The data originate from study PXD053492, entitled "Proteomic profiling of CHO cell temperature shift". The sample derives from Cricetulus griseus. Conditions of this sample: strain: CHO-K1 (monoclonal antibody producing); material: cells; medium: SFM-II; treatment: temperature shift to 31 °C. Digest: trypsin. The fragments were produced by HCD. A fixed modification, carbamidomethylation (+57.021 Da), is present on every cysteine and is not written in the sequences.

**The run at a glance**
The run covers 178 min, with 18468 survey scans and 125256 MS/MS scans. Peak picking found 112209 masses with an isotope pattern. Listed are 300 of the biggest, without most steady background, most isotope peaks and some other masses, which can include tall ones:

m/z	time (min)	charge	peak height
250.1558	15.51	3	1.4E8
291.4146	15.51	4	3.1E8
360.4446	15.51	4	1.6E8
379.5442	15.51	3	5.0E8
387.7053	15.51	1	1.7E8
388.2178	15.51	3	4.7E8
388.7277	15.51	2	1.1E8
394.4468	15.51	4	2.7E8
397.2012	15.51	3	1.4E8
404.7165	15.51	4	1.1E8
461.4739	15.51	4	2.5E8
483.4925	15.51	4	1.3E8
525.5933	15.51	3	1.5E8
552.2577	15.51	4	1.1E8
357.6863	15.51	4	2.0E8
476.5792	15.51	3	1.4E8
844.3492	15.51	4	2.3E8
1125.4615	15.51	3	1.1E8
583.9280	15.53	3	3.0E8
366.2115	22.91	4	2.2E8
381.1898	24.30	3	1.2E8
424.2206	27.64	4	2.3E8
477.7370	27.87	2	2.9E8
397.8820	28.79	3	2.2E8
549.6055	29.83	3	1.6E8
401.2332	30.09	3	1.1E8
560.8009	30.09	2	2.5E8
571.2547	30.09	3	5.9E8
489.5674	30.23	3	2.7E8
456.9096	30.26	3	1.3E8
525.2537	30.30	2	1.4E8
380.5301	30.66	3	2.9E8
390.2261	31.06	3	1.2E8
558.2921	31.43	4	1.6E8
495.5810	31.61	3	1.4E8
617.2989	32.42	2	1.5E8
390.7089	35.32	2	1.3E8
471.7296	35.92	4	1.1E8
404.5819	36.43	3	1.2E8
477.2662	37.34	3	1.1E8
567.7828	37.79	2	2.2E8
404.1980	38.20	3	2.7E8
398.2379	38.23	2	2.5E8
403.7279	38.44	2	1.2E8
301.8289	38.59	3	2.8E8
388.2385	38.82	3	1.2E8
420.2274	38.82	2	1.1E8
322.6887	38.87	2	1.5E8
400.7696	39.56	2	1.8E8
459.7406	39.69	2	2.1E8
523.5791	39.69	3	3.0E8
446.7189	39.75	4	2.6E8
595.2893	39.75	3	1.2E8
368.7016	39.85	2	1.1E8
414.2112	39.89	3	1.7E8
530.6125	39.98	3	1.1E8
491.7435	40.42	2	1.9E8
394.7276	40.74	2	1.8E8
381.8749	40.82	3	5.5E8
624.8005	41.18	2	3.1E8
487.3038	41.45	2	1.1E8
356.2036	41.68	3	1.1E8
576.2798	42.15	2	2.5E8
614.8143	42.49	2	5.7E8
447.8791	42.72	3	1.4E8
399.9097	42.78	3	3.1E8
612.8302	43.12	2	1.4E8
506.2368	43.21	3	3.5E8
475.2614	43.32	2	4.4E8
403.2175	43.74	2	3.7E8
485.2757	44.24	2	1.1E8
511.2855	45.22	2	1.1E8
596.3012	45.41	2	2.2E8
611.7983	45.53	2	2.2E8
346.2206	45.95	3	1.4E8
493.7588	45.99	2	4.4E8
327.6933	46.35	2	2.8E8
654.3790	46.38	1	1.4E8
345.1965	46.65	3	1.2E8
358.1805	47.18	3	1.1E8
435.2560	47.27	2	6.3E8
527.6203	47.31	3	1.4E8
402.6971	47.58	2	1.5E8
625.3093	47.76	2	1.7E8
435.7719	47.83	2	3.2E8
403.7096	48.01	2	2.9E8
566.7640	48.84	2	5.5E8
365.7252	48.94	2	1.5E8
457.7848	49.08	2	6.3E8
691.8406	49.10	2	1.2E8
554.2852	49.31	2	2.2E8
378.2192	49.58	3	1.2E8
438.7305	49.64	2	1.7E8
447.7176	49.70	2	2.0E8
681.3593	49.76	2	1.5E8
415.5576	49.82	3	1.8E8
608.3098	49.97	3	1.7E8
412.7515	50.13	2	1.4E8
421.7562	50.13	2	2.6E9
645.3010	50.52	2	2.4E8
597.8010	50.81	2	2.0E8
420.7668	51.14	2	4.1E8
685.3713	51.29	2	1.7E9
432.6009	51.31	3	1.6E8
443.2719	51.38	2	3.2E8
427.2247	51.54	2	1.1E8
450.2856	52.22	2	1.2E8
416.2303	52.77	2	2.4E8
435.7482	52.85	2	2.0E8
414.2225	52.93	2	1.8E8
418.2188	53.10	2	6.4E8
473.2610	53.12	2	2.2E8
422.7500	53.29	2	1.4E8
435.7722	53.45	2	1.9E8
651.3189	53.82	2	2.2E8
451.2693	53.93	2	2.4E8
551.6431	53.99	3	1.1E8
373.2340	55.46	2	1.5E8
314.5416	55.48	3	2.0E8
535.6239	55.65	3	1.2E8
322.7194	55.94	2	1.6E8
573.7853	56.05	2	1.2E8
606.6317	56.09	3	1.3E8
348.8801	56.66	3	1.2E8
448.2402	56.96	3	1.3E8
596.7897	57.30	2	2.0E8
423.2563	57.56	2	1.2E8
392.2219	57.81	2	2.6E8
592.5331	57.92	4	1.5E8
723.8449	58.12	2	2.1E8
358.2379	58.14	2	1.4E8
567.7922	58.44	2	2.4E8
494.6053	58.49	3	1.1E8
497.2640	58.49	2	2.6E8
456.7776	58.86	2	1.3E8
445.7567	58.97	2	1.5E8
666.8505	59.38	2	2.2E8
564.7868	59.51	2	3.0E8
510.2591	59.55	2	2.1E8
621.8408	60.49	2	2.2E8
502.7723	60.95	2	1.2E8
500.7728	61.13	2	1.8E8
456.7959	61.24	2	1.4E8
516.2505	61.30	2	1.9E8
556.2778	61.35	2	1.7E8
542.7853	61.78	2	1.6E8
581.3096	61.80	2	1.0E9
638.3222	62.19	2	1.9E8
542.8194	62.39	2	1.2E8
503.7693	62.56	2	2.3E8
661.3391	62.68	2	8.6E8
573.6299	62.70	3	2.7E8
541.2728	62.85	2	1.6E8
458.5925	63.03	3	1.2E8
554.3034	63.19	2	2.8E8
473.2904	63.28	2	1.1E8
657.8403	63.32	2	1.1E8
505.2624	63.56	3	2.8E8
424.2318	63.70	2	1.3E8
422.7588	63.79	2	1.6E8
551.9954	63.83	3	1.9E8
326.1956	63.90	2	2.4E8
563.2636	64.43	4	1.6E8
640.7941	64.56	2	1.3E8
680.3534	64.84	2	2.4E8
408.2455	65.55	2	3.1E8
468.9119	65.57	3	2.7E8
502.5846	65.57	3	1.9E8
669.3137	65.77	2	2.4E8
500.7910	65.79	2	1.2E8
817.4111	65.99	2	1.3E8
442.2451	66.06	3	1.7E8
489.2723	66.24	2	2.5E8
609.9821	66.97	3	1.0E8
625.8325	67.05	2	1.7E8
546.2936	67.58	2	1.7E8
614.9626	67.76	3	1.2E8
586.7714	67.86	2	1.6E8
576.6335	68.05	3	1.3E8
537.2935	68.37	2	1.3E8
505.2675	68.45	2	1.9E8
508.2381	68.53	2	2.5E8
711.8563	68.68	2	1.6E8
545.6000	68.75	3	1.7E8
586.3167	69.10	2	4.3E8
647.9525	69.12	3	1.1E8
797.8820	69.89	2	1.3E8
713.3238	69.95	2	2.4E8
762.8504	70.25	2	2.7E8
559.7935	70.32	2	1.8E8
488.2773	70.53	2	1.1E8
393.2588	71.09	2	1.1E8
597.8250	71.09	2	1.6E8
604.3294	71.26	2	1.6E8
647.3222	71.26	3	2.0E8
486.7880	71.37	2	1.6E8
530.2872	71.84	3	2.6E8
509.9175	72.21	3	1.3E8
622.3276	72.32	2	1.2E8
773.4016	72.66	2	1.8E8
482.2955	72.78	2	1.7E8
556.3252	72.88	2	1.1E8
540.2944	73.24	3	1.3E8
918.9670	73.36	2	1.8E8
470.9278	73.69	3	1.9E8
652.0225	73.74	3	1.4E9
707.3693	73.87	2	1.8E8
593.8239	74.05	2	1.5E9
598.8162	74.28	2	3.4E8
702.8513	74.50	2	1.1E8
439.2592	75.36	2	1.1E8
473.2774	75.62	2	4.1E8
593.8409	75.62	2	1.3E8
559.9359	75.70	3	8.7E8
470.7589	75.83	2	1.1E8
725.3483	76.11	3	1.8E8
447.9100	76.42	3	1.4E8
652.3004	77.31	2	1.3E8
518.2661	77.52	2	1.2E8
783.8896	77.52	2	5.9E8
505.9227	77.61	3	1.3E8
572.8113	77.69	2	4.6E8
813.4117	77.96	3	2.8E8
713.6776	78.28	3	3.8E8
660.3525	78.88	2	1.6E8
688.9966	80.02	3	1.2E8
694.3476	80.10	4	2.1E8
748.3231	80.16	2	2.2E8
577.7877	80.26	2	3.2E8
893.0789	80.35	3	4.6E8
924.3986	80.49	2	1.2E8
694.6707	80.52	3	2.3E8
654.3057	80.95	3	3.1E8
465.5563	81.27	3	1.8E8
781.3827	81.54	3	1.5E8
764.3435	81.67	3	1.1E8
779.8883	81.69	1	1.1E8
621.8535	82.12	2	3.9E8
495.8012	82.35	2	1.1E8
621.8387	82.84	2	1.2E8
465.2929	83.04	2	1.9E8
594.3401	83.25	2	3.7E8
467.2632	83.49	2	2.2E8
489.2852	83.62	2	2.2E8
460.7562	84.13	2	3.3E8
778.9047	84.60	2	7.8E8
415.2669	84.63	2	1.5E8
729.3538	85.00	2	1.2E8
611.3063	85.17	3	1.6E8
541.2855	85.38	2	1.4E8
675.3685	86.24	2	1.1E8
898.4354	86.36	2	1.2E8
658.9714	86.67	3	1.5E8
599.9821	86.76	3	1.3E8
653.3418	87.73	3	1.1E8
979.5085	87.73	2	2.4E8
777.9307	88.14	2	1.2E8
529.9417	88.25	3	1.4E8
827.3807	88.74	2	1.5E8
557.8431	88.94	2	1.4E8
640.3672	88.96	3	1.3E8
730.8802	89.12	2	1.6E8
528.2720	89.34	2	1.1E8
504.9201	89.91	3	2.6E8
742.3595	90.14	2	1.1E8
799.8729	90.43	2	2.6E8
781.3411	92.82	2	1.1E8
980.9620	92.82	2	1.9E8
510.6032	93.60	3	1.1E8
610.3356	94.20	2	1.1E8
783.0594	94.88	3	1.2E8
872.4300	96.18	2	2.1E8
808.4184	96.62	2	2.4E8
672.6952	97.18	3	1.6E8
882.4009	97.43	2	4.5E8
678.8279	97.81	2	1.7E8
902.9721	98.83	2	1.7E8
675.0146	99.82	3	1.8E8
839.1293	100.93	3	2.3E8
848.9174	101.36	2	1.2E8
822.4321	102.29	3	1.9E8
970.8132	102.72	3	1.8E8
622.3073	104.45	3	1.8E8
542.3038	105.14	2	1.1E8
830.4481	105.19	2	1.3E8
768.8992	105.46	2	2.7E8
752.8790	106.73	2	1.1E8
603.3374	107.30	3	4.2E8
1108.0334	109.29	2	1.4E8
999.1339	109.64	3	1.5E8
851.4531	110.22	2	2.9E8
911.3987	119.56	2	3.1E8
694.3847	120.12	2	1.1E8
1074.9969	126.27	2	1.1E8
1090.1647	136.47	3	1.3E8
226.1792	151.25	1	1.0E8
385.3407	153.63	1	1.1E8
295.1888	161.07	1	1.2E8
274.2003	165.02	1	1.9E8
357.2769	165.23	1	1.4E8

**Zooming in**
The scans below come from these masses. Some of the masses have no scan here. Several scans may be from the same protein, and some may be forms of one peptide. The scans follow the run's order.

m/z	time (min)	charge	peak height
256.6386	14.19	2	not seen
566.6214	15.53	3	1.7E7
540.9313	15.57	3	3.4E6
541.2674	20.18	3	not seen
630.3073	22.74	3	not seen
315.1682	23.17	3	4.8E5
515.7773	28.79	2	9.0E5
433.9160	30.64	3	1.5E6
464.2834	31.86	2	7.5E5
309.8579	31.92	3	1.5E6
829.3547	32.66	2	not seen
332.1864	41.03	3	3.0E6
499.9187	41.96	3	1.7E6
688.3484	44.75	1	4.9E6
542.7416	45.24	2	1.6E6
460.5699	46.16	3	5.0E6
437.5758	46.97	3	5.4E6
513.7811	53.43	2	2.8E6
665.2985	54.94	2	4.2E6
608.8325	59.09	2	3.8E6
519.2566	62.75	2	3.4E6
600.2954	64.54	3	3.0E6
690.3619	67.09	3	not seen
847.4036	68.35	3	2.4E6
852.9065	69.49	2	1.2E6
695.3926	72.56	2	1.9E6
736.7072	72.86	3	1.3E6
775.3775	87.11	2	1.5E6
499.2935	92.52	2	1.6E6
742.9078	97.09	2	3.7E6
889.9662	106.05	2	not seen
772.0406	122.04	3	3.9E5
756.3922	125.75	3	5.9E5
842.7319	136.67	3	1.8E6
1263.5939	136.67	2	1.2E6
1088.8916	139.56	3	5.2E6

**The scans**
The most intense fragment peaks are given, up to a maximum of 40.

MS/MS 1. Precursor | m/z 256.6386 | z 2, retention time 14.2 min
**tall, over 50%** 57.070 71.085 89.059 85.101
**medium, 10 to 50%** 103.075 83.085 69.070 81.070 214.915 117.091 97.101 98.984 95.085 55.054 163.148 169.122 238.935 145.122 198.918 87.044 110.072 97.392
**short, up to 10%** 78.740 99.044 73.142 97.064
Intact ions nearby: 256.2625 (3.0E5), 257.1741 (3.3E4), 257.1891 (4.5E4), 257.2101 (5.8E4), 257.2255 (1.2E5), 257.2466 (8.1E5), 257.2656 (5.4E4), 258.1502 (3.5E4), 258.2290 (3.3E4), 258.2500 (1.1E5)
Fragment assignments: no assignments
Assignment: no peptide assigned

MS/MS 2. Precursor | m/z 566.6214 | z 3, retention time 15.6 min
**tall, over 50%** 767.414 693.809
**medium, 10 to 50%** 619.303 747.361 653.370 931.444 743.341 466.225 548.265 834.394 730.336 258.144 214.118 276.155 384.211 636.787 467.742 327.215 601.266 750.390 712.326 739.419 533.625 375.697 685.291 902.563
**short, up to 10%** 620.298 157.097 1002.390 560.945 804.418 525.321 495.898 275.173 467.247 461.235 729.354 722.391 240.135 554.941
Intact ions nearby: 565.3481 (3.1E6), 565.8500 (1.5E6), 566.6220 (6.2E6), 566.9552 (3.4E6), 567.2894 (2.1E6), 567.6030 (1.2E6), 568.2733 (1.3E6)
Fragment assignments: 258.14 = y2-NH3, 275.17 = y2, 327.22 = b3, 375.70 = b7-NH3 2+, 384.21 = b7 2+, 461.24 = y4, 466.23 = y9 2+, 467.25 = b9-H2O 2+, 467.74 = b9-NH3 2+, 548.27 = y5, 560.95 = parent-NH3 3+, 619.30 = y6, 653.37 = b6, 729.35 = y7-H2O, 730.34 = y7-NH3, 739.42 = a7, 747.36 = y7, 750.39 = b7-NH3, 767.41 = b7, 834.39 = y8, 931.44 = y9
Assignment: AVRPTQNPSQASGEQK
Certainty: confident, 99%

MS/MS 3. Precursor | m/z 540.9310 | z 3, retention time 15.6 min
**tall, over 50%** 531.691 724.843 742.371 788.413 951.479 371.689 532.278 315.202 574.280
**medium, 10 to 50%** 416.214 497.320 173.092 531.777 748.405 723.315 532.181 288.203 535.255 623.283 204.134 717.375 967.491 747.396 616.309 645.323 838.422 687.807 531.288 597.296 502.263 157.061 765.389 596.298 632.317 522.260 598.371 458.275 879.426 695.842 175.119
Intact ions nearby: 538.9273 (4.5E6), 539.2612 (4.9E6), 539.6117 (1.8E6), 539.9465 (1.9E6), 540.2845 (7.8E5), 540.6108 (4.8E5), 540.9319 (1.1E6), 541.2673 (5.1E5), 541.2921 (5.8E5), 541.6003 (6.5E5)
Fragment assignments: 204.13 = y2, 371.69 = y8 2+, 416.21 = y4, 535.26 = parent-NH3 3+, 574.28 = y6, 645.32 = y7, 742.37 = y8, 879.43 = b7
Assignment: DKYKDTQPASAPDGK
Certainty: probable, 90%

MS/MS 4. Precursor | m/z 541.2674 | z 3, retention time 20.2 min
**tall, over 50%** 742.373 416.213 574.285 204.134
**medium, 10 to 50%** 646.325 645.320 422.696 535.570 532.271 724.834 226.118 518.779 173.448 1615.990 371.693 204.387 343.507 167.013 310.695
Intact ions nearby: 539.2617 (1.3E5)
Fragment assignments: 204.13 = y2, 226.12 = b2-H2O, 371.69 = y8 2+, 416.21 = y4, 574.29 = y6, 645.32 = y7, 646.33 = y7 13C, 742.37 = y8
Assignment: DKYKDTQPASAPDGK isolated at M+1
Certainty: probable, 90%

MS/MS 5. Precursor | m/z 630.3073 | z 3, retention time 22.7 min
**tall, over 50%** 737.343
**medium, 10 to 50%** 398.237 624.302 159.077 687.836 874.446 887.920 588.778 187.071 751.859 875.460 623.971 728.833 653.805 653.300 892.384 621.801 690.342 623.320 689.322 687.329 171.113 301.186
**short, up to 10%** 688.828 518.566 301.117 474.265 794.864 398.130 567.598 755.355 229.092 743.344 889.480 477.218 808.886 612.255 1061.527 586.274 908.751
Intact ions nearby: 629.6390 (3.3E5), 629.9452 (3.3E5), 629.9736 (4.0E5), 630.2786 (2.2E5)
Fragment assignments: 171.11 = b2, 301.19 = y3, 398.24 = y4, 623.97 = parent-NH3 3+, 624.30 = parent-NH3 3+ 13C, 687.33 = y12 2+, 687.84 = y12 2+ 13C, 874.45 = y8
Assignment: LGTNQENQQPNHQPPGK isolated at M+2
Certainty: likely, 80%
Other possibilities: anything else, unlikely, 20%

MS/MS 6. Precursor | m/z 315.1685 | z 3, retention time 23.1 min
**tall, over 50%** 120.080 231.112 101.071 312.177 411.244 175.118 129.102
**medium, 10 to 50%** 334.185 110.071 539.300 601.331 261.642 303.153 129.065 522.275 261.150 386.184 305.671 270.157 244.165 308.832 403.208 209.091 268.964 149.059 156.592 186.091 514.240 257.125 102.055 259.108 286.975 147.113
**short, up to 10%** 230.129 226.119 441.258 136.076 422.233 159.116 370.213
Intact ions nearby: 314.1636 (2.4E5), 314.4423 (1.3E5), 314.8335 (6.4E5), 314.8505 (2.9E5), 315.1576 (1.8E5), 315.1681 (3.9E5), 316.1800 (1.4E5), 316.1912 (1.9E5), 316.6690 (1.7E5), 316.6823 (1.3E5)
Fragment assignments: 101.07 = a1, 110.07 = imm(H), 120.08 = imm(F), 129.07 = internal GA, 156.59 = y2 2+, 175.12 = y1, 257.13 = internal GAQ, 259.11 = b2-NH3, 261.64 = y4-NH3 2+, 270.16 = y4 2+, 305.67 = y5 2+, 308.83 = parent-H2O 3+, 312.18 = y2, 334.19 = y6 2+, 386.18 = b4-H2O, 411.24 = y3, 514.24 = b5-H2O, 522.28 = y4-NH3, 539.30 = y4
Assignment: QFGAQVHR isolated at M+1
Certainty: probable, 90%

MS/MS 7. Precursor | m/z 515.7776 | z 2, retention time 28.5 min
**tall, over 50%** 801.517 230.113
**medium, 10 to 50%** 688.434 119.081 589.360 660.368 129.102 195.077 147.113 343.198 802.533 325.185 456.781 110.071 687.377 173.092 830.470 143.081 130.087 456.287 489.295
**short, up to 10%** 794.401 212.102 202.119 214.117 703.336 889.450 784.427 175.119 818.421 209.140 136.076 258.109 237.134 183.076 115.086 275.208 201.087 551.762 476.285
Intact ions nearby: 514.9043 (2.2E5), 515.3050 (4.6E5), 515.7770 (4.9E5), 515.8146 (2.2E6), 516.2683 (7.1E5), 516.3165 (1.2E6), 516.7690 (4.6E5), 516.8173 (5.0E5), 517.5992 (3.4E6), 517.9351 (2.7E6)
Fragment assignments: 129.10 = y1-H2O, 130.09 = y1-NH3, 147.11 = y1, 173.09 = a2, 183.08 = b2-H2O, 201.09 = b2, 214.12 = internal AAA, 230.11 = a3, 258.11 = b3, 660.37 = y7, 830.47 = y9
Assignment: EAGIAAAQTAK
Certainty: probable, 90%

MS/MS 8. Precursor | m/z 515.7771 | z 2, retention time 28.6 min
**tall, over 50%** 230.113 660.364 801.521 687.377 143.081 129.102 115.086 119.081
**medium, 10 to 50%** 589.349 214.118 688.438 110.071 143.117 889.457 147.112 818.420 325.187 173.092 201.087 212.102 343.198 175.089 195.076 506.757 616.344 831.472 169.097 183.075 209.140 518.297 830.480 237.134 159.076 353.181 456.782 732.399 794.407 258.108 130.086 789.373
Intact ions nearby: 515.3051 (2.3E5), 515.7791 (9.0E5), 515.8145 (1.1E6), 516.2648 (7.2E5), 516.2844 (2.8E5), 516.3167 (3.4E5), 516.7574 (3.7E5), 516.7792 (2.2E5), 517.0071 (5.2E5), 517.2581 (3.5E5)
Same precursor as scan 7 and at about the same time. The peaks in common include scan 7's b2, b3, y1, y7 and y9.
Fragment assignments: 129.10 = y1-H2O, 130.09 = y1-NH3, 147.11 = y1, 173.09 = a2, 183.08 = b2-H2O, 201.09 = b2, 214.12 = internal AAA, 230.11 = a3, 258.11 = b3, 353.18 = b4-H2O, 518.30 = y5, 660.36 = y7, 830.48 = y9
Assignment: EAGIAAAQTAK
Certainty: confident, 99%

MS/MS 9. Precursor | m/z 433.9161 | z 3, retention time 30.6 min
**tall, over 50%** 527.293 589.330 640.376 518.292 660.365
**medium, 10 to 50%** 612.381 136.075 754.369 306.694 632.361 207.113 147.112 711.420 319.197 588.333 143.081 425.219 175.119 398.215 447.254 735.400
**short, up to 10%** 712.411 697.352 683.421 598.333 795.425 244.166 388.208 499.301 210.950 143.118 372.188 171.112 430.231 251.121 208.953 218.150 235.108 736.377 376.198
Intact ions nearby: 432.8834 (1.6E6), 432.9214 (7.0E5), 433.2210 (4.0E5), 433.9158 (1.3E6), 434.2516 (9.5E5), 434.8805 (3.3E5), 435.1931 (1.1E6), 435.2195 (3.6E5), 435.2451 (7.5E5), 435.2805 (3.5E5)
Relative to scan 7, the neutral mass is about 269.19 Da heavier. Shared peaks include that scan's y1 and y7. Shifted by that mass: scan 7's b3 to 527.29 (b5 here).
Fragment assignments: 143.08 = internal AA, 143.12 = internal GI-CO, 147.11 = y1, 171.11 = internal GI, 218.15 = y2, 319.20 = y3, 372.19 = internal AAQT, 430.23 = y4-NH3, 447.25 = y4, 499.30 = a5, 518.29 = y5, 527.29 = b5, 589.33 = y6, 612.38 = a6, 640.38 = b6, 660.37 = y7, 683.42 = a7, 711.42 = b7
Assignment: LREAGIAAAQTAK
Certainty: confident, 99%

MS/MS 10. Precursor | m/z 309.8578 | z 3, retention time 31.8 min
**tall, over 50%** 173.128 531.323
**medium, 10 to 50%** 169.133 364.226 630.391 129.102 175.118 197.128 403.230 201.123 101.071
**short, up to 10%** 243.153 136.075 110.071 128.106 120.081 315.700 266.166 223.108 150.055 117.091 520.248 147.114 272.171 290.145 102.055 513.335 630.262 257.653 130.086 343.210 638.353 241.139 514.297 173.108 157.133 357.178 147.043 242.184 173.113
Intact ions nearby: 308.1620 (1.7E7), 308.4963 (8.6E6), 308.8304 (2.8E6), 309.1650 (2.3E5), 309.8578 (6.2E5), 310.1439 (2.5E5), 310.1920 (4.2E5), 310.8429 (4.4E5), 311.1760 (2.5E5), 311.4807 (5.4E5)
Fragment assignments: 169.13 = internal VP-CO, 173.13 = a2, 175.12 = y1, 197.13 = internal VP, 201.12 = b2, 242.18 = internal KI, 243.15 = y6 3+, 257.65 = y4-NH3 2+, 266.17 = y4 2+, 290.15 = y2, 315.70 = y5 2+, 364.23 = y6 2+, 403.23 = y3, 514.30 = y4-NH3, 531.32 = y4, 630.39 = y5
Assignment: TVPVKIDR
Certainty: confident, 99%

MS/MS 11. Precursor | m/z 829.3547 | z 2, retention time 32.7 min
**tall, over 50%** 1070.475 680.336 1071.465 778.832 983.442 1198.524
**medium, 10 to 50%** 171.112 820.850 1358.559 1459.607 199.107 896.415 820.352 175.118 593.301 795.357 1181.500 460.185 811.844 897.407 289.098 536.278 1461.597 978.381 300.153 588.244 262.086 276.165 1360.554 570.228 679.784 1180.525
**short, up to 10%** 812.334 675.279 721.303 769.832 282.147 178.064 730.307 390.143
Fragment assignments: 171.11 = a2, 175.12 = y1, 199.11 = b2, 262.09 = internal TC, 276.17 = y2, 282.15 = b3-H2O, 289.10 = internal CQ, 300.15 = b3, 390.14 = internal TCQ, 460.19 = b4, 536.28 = y4, 570.23 = b5-H2O, 588.24 = b5, 593.30 = y5, 675.28 = b6, 679.78 = y12 2+, 680.34 = y6, 721.30 = y13-H2O 2+, 730.31 = y13 2+, 769.83 = y14-H2O 2+, 778.83 = y14 2+, 795.36 = y7, 820.35 = parent-H2O 2+, 820.85 = parent-NH3 2+, 896.42 = y8, 978.38 = b9, 983.44 = y9, 1070.48 = y10, 1180.53 = y11-H2O, 1181.50 = y11-NH3, 1198.52 = y11, 1358.56 = y12, 1459.61 = y13
Assignment: TPTCQSSTDSGPYTR
Certainty: confident, 99%

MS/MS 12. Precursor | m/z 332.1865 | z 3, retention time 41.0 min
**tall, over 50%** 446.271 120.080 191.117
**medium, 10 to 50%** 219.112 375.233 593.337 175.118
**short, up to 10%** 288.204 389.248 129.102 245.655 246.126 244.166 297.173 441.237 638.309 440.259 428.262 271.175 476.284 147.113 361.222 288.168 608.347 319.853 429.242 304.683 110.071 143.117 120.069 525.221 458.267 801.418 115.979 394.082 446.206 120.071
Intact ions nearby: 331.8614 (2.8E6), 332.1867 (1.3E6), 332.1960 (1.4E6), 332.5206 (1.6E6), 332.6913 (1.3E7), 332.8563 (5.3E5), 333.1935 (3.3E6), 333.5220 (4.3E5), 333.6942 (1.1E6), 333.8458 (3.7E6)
Fragment assignments: 110.07 = imm(H), 129.10 = y1-H2O, 147.11 = y1, 244.17 = y2, 246.13 = a2, 304.68 = y5 2+, 361.22 = y6 2+, 441.24 = y7 2+, 608.35 = y5, 638.31 = b5
Assignment: LCLHNLPK
Certainty: probable, 90%

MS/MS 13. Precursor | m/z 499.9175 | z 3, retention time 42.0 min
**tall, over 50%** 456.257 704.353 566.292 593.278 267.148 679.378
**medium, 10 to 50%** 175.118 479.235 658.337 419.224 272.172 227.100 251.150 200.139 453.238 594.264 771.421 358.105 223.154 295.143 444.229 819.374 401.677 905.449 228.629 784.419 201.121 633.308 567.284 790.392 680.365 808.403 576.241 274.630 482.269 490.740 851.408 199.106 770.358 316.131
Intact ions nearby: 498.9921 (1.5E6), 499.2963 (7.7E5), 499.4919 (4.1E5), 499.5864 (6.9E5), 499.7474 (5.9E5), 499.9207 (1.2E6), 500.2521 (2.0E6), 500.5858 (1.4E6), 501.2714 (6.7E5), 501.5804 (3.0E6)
Fragment assignments: 223.15 = a2, 251.15 = b2, 401.68 = b7-NH3 2+, 419.22 = y4, 444.23 = y8-H2O 2+, 453.24 = y8 2+, 479.24 = b4, 566.29 = y5, 567.28 = y10 2+, 593.28 = b5, 679.38 = y6, 819.37 = b7
Assignment: HINNNPEIFGSQK
Certainty: confident, 99%

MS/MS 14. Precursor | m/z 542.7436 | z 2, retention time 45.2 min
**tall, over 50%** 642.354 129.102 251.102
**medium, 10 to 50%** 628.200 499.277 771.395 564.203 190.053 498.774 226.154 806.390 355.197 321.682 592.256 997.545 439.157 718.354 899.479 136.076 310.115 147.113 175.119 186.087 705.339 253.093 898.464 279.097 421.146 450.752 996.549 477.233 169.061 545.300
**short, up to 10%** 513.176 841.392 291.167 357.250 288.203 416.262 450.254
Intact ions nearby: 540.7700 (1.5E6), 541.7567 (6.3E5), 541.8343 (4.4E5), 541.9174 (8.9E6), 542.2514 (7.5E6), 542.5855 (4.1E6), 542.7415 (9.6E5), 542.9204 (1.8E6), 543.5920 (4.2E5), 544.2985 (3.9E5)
Fragment assignments: 129.10 = y1-H2O, 136.08 = imm(Y), 147.11 = y1, 251.10 = a2, 279.10 = b2, 291.17 = y3, 477.23 = y5, 592.26 = y6, 705.34 = y7, 806.39 = y8
Assignment: DYTLDGESGK
Certainty: confident, 99%

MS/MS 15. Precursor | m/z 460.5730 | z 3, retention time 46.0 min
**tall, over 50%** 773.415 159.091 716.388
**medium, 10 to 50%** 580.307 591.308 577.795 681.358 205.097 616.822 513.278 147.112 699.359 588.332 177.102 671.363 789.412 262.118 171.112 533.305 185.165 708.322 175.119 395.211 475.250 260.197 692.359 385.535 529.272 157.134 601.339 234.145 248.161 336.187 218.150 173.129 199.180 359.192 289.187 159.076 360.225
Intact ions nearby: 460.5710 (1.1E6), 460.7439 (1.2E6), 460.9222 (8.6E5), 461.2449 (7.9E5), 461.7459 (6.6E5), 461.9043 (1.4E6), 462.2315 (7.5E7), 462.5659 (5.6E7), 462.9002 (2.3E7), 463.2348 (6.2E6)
Fragment assignments: 147.11 = y1, 159.09 = imm(W), 248.16 = y2, 359.19 = y3-NH3, 513.28 = b5, 580.31 = y5, 671.36 = a6, 681.36 = y6, 699.36 = b6
Assignment: ARPTSWTGFQTK
Certainty: probable, 90%
Probably co-isolated: FGGALDAAAK, charge 2, m/z 460.74; its peaks: 205.10 = b2, 218.15 = y2, 262.12 = b3, 289.19 = y3, 360.23 = y4, 475.25 = y5, 588.33 = y6, 773.42 = y9

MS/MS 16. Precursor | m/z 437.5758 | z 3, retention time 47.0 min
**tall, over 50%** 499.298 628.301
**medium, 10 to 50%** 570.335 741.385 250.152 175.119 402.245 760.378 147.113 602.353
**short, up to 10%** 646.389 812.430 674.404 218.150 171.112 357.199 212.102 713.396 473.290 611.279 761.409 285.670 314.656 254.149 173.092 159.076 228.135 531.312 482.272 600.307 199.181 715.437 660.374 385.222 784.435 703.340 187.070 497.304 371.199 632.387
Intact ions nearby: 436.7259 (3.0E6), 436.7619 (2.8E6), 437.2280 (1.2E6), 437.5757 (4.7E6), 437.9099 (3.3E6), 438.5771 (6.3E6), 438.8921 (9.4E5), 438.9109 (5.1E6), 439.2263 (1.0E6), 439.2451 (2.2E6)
Fragment assignments: 175.12 = y1, 212.10 = internal PN, 228.14 = internal NI, 250.15 = y4 2+, 285.67 = y5 2+, 314.66 = b5 2+, 371.20 = b6 2+, 385.22 = y3-NH3, 402.25 = y3, 482.27 = y4-NH3, 499.30 = y4, 570.34 = y5, 600.31 = a5, 611.28 = b5-NH3, 628.30 = b5, 713.40 = a6, 741.39 = b6, 784.44 = a7, 812.43 = b7
Assignment: QRVDEIAPNIR
Certainty: confident, 99%

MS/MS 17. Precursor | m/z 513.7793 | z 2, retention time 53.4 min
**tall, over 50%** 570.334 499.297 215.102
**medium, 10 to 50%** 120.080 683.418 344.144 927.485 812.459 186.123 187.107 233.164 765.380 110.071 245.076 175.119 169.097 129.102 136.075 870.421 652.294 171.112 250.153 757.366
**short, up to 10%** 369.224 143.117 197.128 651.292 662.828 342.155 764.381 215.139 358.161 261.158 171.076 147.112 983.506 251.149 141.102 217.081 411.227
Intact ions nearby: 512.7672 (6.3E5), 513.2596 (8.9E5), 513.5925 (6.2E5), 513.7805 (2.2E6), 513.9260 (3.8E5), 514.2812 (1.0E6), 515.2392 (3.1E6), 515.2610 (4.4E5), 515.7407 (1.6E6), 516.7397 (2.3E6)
Against scan 16, this peptide measures about 284.16 Da lighter. Shared peaks include scan 16's y1, y4, y4 2+ and y5. Shifted by that mass: that scan's b5 to 344.14 (b3 here).
Fragment assignments: 141.10 = internal AP-CO, 169.10 = internal AP, 175.12 = y1, 187.11 = a2, 215.10 = b2, 217.08 = internal DE-CO, 245.08 = internal DE, 250.15 = y4 2+, 344.14 = b3, 358.16 = internal DEI, 499.30 = y4, 570.33 = y5, 683.42 = y6, 812.46 = y7, 927.49 = y8
Assignment: VDEIAPNIR
Certainty: confident, 99%

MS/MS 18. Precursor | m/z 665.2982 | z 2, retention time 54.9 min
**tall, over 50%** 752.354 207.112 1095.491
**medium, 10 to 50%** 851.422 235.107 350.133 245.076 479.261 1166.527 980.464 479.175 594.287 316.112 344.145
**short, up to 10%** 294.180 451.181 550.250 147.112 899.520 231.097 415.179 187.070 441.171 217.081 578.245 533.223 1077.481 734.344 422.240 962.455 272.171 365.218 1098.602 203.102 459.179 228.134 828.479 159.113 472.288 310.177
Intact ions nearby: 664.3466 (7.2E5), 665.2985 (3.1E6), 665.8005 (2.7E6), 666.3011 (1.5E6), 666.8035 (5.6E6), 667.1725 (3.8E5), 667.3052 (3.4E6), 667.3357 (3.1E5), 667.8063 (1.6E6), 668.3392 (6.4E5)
Fragment assignments: 147.11 = y1, 187.07 = internal AD, 207.11 = a2, 217.08 = internal DE-CO, 235.11 = b2, 245.08 = internal DE, 294.18 = y2, 316.11 = internal ADE, 344.15 = internal DEV, 350.13 = b3, 365.22 = y3, 415.18 = internal ADEV, 422.24 = y4, 451.18 = a4, 479.18 = b4, 479.26 = y5, 550.25 = a5, 578.25 = b5, 594.29 = y6, 734.34 = y8-H2O, 752.35 = y8, 851.42 = y9, 962.46 = y10-H2O, 980.46 = y10, 1077.48 = y11-H2O, 1095.49 = y11, 1166.53 = y12
Assignment: YADEVSADGGAFK
Certainty: confident, 99%

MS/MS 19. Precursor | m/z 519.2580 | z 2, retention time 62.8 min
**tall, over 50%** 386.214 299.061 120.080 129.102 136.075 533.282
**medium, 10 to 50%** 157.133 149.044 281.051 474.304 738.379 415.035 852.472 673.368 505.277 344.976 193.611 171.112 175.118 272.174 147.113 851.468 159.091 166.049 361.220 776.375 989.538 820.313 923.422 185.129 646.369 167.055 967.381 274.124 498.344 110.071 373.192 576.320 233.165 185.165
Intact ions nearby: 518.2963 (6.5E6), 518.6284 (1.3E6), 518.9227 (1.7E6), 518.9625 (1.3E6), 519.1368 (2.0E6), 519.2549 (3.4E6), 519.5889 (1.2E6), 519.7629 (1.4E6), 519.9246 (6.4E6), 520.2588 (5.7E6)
Fragment assignments: 129.10 = y1-H2O, 147.11 = y1, 159.09 = imm(W)
Assignment: KSVM[+15.9949]WENK
Certainty: possible, 55%
Other possibilities: anything else, possible, 45%

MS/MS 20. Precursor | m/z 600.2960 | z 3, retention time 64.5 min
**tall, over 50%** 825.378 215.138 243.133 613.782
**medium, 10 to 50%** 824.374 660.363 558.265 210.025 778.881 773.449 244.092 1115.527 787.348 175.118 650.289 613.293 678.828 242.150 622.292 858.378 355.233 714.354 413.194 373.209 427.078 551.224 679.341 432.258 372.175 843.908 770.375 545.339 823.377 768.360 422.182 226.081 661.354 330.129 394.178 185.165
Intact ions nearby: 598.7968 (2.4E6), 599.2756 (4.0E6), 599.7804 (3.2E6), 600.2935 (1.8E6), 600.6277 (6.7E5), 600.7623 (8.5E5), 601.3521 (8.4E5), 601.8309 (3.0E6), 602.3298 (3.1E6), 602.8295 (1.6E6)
Fragment assignments: 175.12 = y1, 215.14 = a2, 242.15 = internal LQ, 243.13 = b2, 330.13 = internal EEA, 372.18 = b3, 394.18 = y6 2+, 422.18 = y3, 551.22 = y4, 558.27 = y10 2+, 613.29 = y11-H2O 2+, 613.78 = y11-NH3 2+, 622.29 = y11 2+, 650.29 = y5, 678.83 = y12 2+, 714.35 = y13 2+, 770.38 = y14-NH3 2+, 778.88 = y14 2+, 787.35 = y6, 858.38 = y7, 1115.53 = y10
Assignment: LEEALQGSLAHVESCR
Certainty: confident, 99%

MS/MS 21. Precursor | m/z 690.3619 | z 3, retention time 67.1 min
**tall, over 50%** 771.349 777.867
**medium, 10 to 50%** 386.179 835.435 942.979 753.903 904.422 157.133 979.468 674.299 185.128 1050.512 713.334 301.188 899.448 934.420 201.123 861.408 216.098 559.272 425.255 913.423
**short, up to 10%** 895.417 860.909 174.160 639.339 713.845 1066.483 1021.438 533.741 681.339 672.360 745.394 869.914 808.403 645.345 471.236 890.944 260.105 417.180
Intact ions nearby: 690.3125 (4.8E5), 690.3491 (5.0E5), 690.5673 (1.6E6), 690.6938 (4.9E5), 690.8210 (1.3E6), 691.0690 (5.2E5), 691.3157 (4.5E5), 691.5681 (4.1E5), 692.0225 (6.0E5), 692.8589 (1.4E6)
Fragment assignments: 157.13 = a2, 185.13 = b2, 425.26 = y8 2+, 745.39 = y14-NH3 2+, 753.90 = y14 2+, 835.44 = y15 2+, 890.94 = b17-NH3 2+, 942.98 = y17 2+
Assignment: ALSQYQTELGEPRPGLGPR
Certainty: probable, 90%
Probably co-isolated: GLYHSVEWRPAEEPSSYPDEEGPK, charge 4, m/z 690.57; its peaks: 301.19 = y3, 471.24 = b4, 559.27 = y5, 674.30 = y6, 771.35 = y7, 1021.44 = y9

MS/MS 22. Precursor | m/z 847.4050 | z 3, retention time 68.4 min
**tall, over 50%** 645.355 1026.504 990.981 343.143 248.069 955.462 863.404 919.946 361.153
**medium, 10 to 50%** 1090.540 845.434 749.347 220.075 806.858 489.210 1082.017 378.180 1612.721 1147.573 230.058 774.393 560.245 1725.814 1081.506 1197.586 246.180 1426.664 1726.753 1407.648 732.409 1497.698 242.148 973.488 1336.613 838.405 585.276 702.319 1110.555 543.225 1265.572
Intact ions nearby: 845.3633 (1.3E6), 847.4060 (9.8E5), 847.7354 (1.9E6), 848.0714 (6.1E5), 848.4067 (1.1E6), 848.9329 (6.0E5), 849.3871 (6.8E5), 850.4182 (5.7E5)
Fragment assignments: 220.08 = a2, 230.06 = b2-H2O, 242.15 = internal LQ, 246.18 = y2, 248.07 = b2, 343.14 = b3-H2O, 361.15 = b3, 489.21 = b4, 543.23 = b5-NH3, 560.25 = b5, 645.36 = y6, 702.32 = b7, 749.35 = y14 2+, 774.39 = y7, 806.86 = y15 2+, 845.43 = y8, 863.40 = y16 2+, 919.95 = y17 2+, 955.46 = y18 2+, 973.49 = y9, 990.98 = y19 2+, 1026.50 = y20 2+, 1081.51 = y21-H2O 2+, 1082.02 = y21-NH3 2+, 1090.54 = y21 2+, 1110.56 = y10, 1197.59 = y11, 1426.66 = y13, 1497.70 = y14, 1612.72 = y15, 1725.81 = y16
Assignment: CSLQAAAILDANDSHQAEPSSQVK
Certainty: confident, 99%

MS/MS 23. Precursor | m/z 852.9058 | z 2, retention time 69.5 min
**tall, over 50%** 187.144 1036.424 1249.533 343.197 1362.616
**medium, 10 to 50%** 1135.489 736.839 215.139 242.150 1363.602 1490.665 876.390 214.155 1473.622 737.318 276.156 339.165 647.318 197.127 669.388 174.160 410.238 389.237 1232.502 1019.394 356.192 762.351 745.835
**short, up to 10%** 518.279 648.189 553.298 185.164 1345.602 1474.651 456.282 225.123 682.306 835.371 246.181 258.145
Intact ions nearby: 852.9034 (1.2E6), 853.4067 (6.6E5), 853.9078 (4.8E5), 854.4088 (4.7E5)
Fragment assignments: 187.14 = a2, 197.13 = b2-H2O, 214.16 = internal IQ-CO, 215.14 = b2, 242.15 = internal IQ, 258.15 = y2-H2O, 276.16 = y2, 343.20 = b3, 356.19 = internal QLN, 389.24 = y3, 456.28 = b4, 518.28 = y4, 553.30 = b5-NH3, 647.32 = y5, 669.39 = b6, 736.84 = y12-H2O 2+, 737.32 = y12-NH3 2+, 745.84 = y12 2+, 762.35 = y6, 876.39 = y7, 1019.39 = y8-NH3, 1036.42 = y8, 1135.49 = y9, 1232.50 = y10-NH3, 1249.53 = y10, 1345.60 = y11-NH3, 1362.62 = y11, 1490.67 = y12
Assignment: TIQLNVCNDEEIEK
Certainty: confident, 99%

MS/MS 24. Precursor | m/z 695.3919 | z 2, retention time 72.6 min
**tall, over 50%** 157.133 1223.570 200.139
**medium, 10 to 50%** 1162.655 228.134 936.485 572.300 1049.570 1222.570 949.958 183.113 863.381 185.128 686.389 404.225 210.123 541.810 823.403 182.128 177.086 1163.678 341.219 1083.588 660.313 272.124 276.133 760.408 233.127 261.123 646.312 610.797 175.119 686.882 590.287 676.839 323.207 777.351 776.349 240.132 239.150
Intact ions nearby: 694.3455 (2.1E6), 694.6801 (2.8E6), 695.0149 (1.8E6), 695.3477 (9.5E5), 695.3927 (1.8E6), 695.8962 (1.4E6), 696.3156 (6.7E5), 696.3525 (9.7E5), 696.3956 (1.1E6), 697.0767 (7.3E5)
Fragment assignments: 200.14 = a2, 210.12 = b2-H2O, 228.13 = b2, 323.21 = b3-H2O, 341.22 = b3, 686.39 = parent-H2O 2+, 686.88 = parent-NH3 2+, 936.49 = y7, 1049.57 = y8, 1162.66 = y9
Assignment: NLLIFGWGRWK
Certainty: probable, 90%
Probably co-isolated: AIGDVFQKPYVSGEADAASR, charge 3, m/z 694.34; its peaks: 175.12 = y1, 185.13 = b2, 404.23 = y4, 590.29 = y6, 776.35 = y8, 863.38 = y9, 1222.57 = y12

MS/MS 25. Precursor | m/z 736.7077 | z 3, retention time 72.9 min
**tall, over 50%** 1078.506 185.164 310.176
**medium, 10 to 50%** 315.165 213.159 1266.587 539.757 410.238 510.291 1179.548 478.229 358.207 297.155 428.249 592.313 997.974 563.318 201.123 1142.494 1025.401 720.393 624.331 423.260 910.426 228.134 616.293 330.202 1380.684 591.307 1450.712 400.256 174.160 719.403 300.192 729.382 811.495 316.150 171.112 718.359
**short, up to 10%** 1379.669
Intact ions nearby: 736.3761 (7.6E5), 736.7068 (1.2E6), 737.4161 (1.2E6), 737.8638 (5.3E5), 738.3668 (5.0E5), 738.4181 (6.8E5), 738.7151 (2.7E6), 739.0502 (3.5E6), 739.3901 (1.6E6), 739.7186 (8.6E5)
Fragment assignments: 171.11 = internal VA, 185.16 = a2, 201.12 = internal LS, 213.16 = b2, 300.19 = b3, 316.15 = internal SEV, 358.21 = y4, 539.76 = y11 2+, 592.31 = y6, 910.43 = y9, 997.97 = y21 2+, 1078.51 = y11, 1179.55 = y12, 1266.59 = y13, 1379.67 = y14, 1380.68 = y14 13C, 1450.71 = y15
Assignment: VLSASEVAALSTPASCAPHPGGK isolated at M+1
Certainty: probable, 90%

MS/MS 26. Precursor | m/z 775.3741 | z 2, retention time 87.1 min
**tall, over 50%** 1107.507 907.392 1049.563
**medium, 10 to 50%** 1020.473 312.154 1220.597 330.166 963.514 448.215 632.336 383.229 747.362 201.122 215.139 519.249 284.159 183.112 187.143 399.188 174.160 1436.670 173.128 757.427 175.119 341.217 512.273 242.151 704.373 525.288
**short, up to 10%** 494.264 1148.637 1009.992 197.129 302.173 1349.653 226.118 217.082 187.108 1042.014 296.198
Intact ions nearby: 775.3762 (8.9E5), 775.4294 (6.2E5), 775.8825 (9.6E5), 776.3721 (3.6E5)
Fragment assignments: 173.13 = a2, 175.12 = y1, 183.11 = b2-H2O, 201.12 = b2, 217.08 = internal SE, 242.15 = internal LAG, 302.17 = a3, 312.15 = b3-H2O, 330.17 = b3, 448.22 = y4, 512.27 = b5-H2O, 519.25 = y5, 632.34 = y6, 747.36 = y7, 907.39 = y8, 1020.47 = y9, 1107.51 = y10, 1220.60 = y11, 1349.65 = y12, 1436.67 = y13
Assignment: ISELSLCDLAGSER
Certainty: confident, 99%

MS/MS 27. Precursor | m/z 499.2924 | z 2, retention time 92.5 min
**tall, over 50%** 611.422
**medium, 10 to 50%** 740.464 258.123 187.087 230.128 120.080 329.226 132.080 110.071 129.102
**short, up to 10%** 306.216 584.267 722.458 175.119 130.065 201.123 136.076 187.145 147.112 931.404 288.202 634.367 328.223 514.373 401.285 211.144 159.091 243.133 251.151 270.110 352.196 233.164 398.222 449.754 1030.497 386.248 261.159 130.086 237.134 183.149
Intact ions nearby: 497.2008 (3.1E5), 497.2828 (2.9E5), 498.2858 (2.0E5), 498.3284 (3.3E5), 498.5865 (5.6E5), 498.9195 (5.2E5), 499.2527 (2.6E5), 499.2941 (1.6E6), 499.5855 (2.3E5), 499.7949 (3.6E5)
Fragment assignments: 159.09 = imm(W), 175.12 = y1, 183.15 = internal PL-CO, 211.14 = internal PL, 230.13 = a2, 258.12 = b2, 288.20 = y2, 306.22 = y5 2+, 401.29 = y3, 514.37 = y4, 611.42 = y5, 722.46 = y6-H2O, 740.46 = y6
Assignment: AWEPLLLR
Certainty: confident, 99%

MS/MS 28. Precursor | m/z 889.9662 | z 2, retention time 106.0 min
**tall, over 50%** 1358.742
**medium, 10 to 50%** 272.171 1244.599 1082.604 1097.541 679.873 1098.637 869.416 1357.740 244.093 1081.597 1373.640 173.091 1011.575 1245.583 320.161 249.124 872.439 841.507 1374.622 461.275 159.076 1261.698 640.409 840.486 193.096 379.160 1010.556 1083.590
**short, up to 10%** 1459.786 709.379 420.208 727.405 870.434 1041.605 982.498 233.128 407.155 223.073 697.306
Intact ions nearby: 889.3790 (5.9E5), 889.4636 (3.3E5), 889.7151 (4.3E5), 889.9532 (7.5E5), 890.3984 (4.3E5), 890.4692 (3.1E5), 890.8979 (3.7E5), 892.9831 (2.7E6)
Fragment assignments: no assignments
Assignment: no peptide assigned

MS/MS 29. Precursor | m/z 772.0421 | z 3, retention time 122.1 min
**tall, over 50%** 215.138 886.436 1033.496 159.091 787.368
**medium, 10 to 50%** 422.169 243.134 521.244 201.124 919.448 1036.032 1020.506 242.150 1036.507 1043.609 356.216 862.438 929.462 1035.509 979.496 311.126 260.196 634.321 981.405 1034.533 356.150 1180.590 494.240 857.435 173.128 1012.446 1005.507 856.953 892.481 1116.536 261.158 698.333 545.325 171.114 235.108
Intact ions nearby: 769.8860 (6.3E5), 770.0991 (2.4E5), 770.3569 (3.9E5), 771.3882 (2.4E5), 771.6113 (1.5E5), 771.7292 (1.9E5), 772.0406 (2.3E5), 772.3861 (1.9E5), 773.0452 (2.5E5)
Fragment assignments: 422.17 = y3, 521.24 = y4, 634.32 = y5, 698.33 = b12 2+, 787.37 = b7, 862.44 = y7, 886.44 = b8, 919.45 = y8, 1005.51 = a9, 1020.51 = y9, 1033.50 = b9, 1116.54 = y10-H2O, 1180.59 = b10
Assignment: DVFRPGDVFFNTGDLLVCDK
Certainty: confident, 99%

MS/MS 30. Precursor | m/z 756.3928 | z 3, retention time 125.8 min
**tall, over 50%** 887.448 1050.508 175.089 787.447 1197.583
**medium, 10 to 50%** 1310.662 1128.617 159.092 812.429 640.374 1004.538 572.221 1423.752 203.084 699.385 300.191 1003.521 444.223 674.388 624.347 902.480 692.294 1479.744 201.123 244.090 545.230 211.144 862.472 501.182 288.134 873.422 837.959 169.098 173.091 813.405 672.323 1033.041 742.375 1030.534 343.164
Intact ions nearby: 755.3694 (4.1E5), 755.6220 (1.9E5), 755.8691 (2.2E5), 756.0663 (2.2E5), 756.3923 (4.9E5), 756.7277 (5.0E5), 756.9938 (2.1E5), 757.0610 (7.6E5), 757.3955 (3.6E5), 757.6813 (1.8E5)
Fragment assignments: 175.09 = a2, 201.12 = internal LS, 203.08 = b2, 244.09 = internal EN, 300.19 = internal VLS, 444.22 = y8 2+, 545.23 = b5, 887.45 = y8, 1033.04 = y18 2+, 1050.51 = y9, 1197.58 = y10, 1310.66 = y11, 1423.75 = y12
Assignment: AMENVLSVLLFYPEDEAAKK
Certainty: probable, 90%

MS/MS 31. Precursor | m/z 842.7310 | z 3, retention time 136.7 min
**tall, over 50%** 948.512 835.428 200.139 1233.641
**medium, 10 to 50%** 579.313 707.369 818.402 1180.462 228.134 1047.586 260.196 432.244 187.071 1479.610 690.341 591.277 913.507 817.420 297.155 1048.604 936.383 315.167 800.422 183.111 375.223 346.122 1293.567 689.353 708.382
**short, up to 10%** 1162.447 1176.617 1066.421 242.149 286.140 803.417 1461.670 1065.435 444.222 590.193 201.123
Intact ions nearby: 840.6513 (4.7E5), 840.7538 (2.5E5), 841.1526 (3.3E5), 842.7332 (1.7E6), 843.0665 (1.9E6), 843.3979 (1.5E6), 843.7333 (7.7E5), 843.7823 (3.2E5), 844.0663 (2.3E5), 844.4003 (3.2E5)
Fragment assignments: 183.11 = internal LS-H2O, 187.07 = internal GE, 200.14 = a2, 201.12 = internal LS, 228.13 = b2, 242.15 = internal LQ, 260.20 = y2, 286.14 = internal DLG, 297.16 = b3-H2O, 315.17 = b3, 346.12 = internal ESE, 375.22 = y3, 432.24 = y4, 444.22 = b4-H2O, 579.31 = y5, 591.28 = b5, 689.35 = y6-H2O, 690.34 = y6-NH3, 707.37 = y6, 817.42 = y7-H2O, 818.40 = y7-NH3, 835.43 = y7, 936.38 = b8, 948.51 = y8, 1047.59 = y9, 1065.44 = b9, 1162.45 = b10-H2O, 1176.62 = y10, 1180.46 = b10, 1233.64 = y11, 1479.61 = b13
Assignment: NLSFESEEEDLGEVLQQFGDLK
Certainty: confident, 99%

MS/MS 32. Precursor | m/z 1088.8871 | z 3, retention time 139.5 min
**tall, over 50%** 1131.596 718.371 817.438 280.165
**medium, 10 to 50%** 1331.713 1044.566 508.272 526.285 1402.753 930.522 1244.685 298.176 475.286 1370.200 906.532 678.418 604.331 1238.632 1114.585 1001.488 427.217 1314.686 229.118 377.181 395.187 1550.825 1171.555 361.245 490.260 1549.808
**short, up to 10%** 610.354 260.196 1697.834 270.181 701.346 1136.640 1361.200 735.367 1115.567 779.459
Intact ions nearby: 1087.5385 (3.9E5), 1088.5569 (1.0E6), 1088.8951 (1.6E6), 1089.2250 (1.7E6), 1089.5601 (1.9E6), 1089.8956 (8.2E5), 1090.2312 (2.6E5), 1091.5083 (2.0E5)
Fragment assignments: no assignments
Assignment: unidentified
Seems to contain ions of: EVPSLPLGLTGAFEDTSFASLSNLVNENTLK, charge 3, m/z 1088.56; its peaks: 229.12 = b2, 260.20 = y2, 361.25 = y3, 475.29 = y4, 526.29 = b5, 604.33 = y5, 718.37 = y6, 817.44 = y7, 906.53 = b9, 930.52 = y8, 1044.57 = y9, 1131.60 = y10, 1244.69 = y11, 1331.71 = y12, 1402.75 = y13

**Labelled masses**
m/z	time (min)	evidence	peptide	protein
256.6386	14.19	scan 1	unlabelled	-
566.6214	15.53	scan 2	AVRPTQNPSQASGEQK	Rbm28
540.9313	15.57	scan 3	DKYKDTQPASAPDGK	Rbm28
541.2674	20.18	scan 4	DKYKDTQPASAPDGK isolated at M+1	Rbm28
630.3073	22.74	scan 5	LGTNQENQQPNHQPPGK isolated at M+2 (uncertain)	Kif20a, if the peptide is right
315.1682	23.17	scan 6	QFGAQVHR isolated at M+1	N-acylneuraminate cytidylyltransferase (A0A8C2MX34)
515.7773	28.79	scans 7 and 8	EAGIAAAQTAK	CUNH7orf50
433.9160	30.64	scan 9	LREAGIAAAQTAK	CUNH7orf50
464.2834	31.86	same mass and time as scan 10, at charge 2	TVPVKIDR	Srp68
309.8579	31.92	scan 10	TVPVKIDR	Srp68
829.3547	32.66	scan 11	TPTCQSSTDSGPYTR	Kif20a
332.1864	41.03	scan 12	LCLHNLPK	Rbm28
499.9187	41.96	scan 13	HINNNPEIFGSQK	Rbm28
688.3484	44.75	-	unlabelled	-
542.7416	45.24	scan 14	DYTLDGESGK	Srp68
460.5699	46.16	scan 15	ARPTSWTGFQTK	Rbm28
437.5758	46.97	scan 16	QRVDEIAPNIR	Srp68
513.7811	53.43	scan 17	VDEIAPNIR	Srp68
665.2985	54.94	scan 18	YADEVSADGGAFK	Srp68
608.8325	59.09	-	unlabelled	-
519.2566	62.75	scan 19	KSVM[+15.9949]WENK (uncertain)	Cleavage and polyadenylation specificity factor subunit 1 (G3HWL7), if the peptide is right
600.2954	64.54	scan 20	LEEALQGSLAHVESCR	P3h3
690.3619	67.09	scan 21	ALSQYQTELGEPRPGLGPR	P3h3
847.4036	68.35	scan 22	CSLQAAAILDANDSHQAEPSSQVK	Srp68
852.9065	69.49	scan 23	TIQLNVCNDEEIEK	Bdh1
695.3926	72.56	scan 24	NLLIFGWGRWK	a variant or close relative of CHD8
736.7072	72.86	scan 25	VLSASEVAALSTPASCAPHPGGK isolated at M+1	CHD8
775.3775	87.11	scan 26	ISELSLCDLAGSER	Kif20a
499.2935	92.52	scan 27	AWEPLLLR	P3h3
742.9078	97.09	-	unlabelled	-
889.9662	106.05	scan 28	unlabelled	-
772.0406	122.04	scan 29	DVFRPGDVFFNTGDLLVCDK	Slc27a3
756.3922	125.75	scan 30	AMENVLSVLLFYPEDEAAKK	P3h3
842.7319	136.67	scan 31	NLSFESEEEDLGEVLQQFGDLK	Rbm28
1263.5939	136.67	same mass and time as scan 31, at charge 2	NLSFESEEEDLGEVLQQFGDLK	Rbm28
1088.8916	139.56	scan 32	unlabelled	-

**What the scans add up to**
- Scans 2, 3, 4, 12, 13, 15 and 31: 6 peptides of RNA-binding protein 28 (Rbm28, A0A3L7IIC6). These scans cover residues 193-207, 362-383, 510-517, 580-592, 644-659 and 662-673 of its 779 residues.
- Scans 7, 8 and 9: 2 peptides of Uncharacterized protein C7orf50 homolog isoform X2 (CUNH7orf50, A0A9J7GX90). These scans cover residues 74-86 of its 272 residues.
- Scans 10, 14, 16, 17, 18 and 22: 6 peptides of Signal recognition particle subunit SRP68 (Srp68, A0A9J7GBS4). These scans cover residues 234-244, 301-308, 362-371, 491-503 and 524-547 of its 625 residues.
- Scans 11 and 26: 2 peptides of Kinesin-like protein (Kif20a, A0A8C2LR41). These scans cover residues 399-412 and 856-870 of its 888 residues. Scan 5 may belong here too.
- Scans 20, 21, 27 and 30: 4 peptides of procollagen-proline 3-dioxygenase (P3h3, A0A8C2LBU3). These scans cover residues 108-115, 238-253 and 333-371 of its 736 residues.
- Scans 24 and 25: 2 peptides of Chromodomain-helicase-DNA-binding protein 8 (CHD8, A0A061IJY5) or of its close relatives.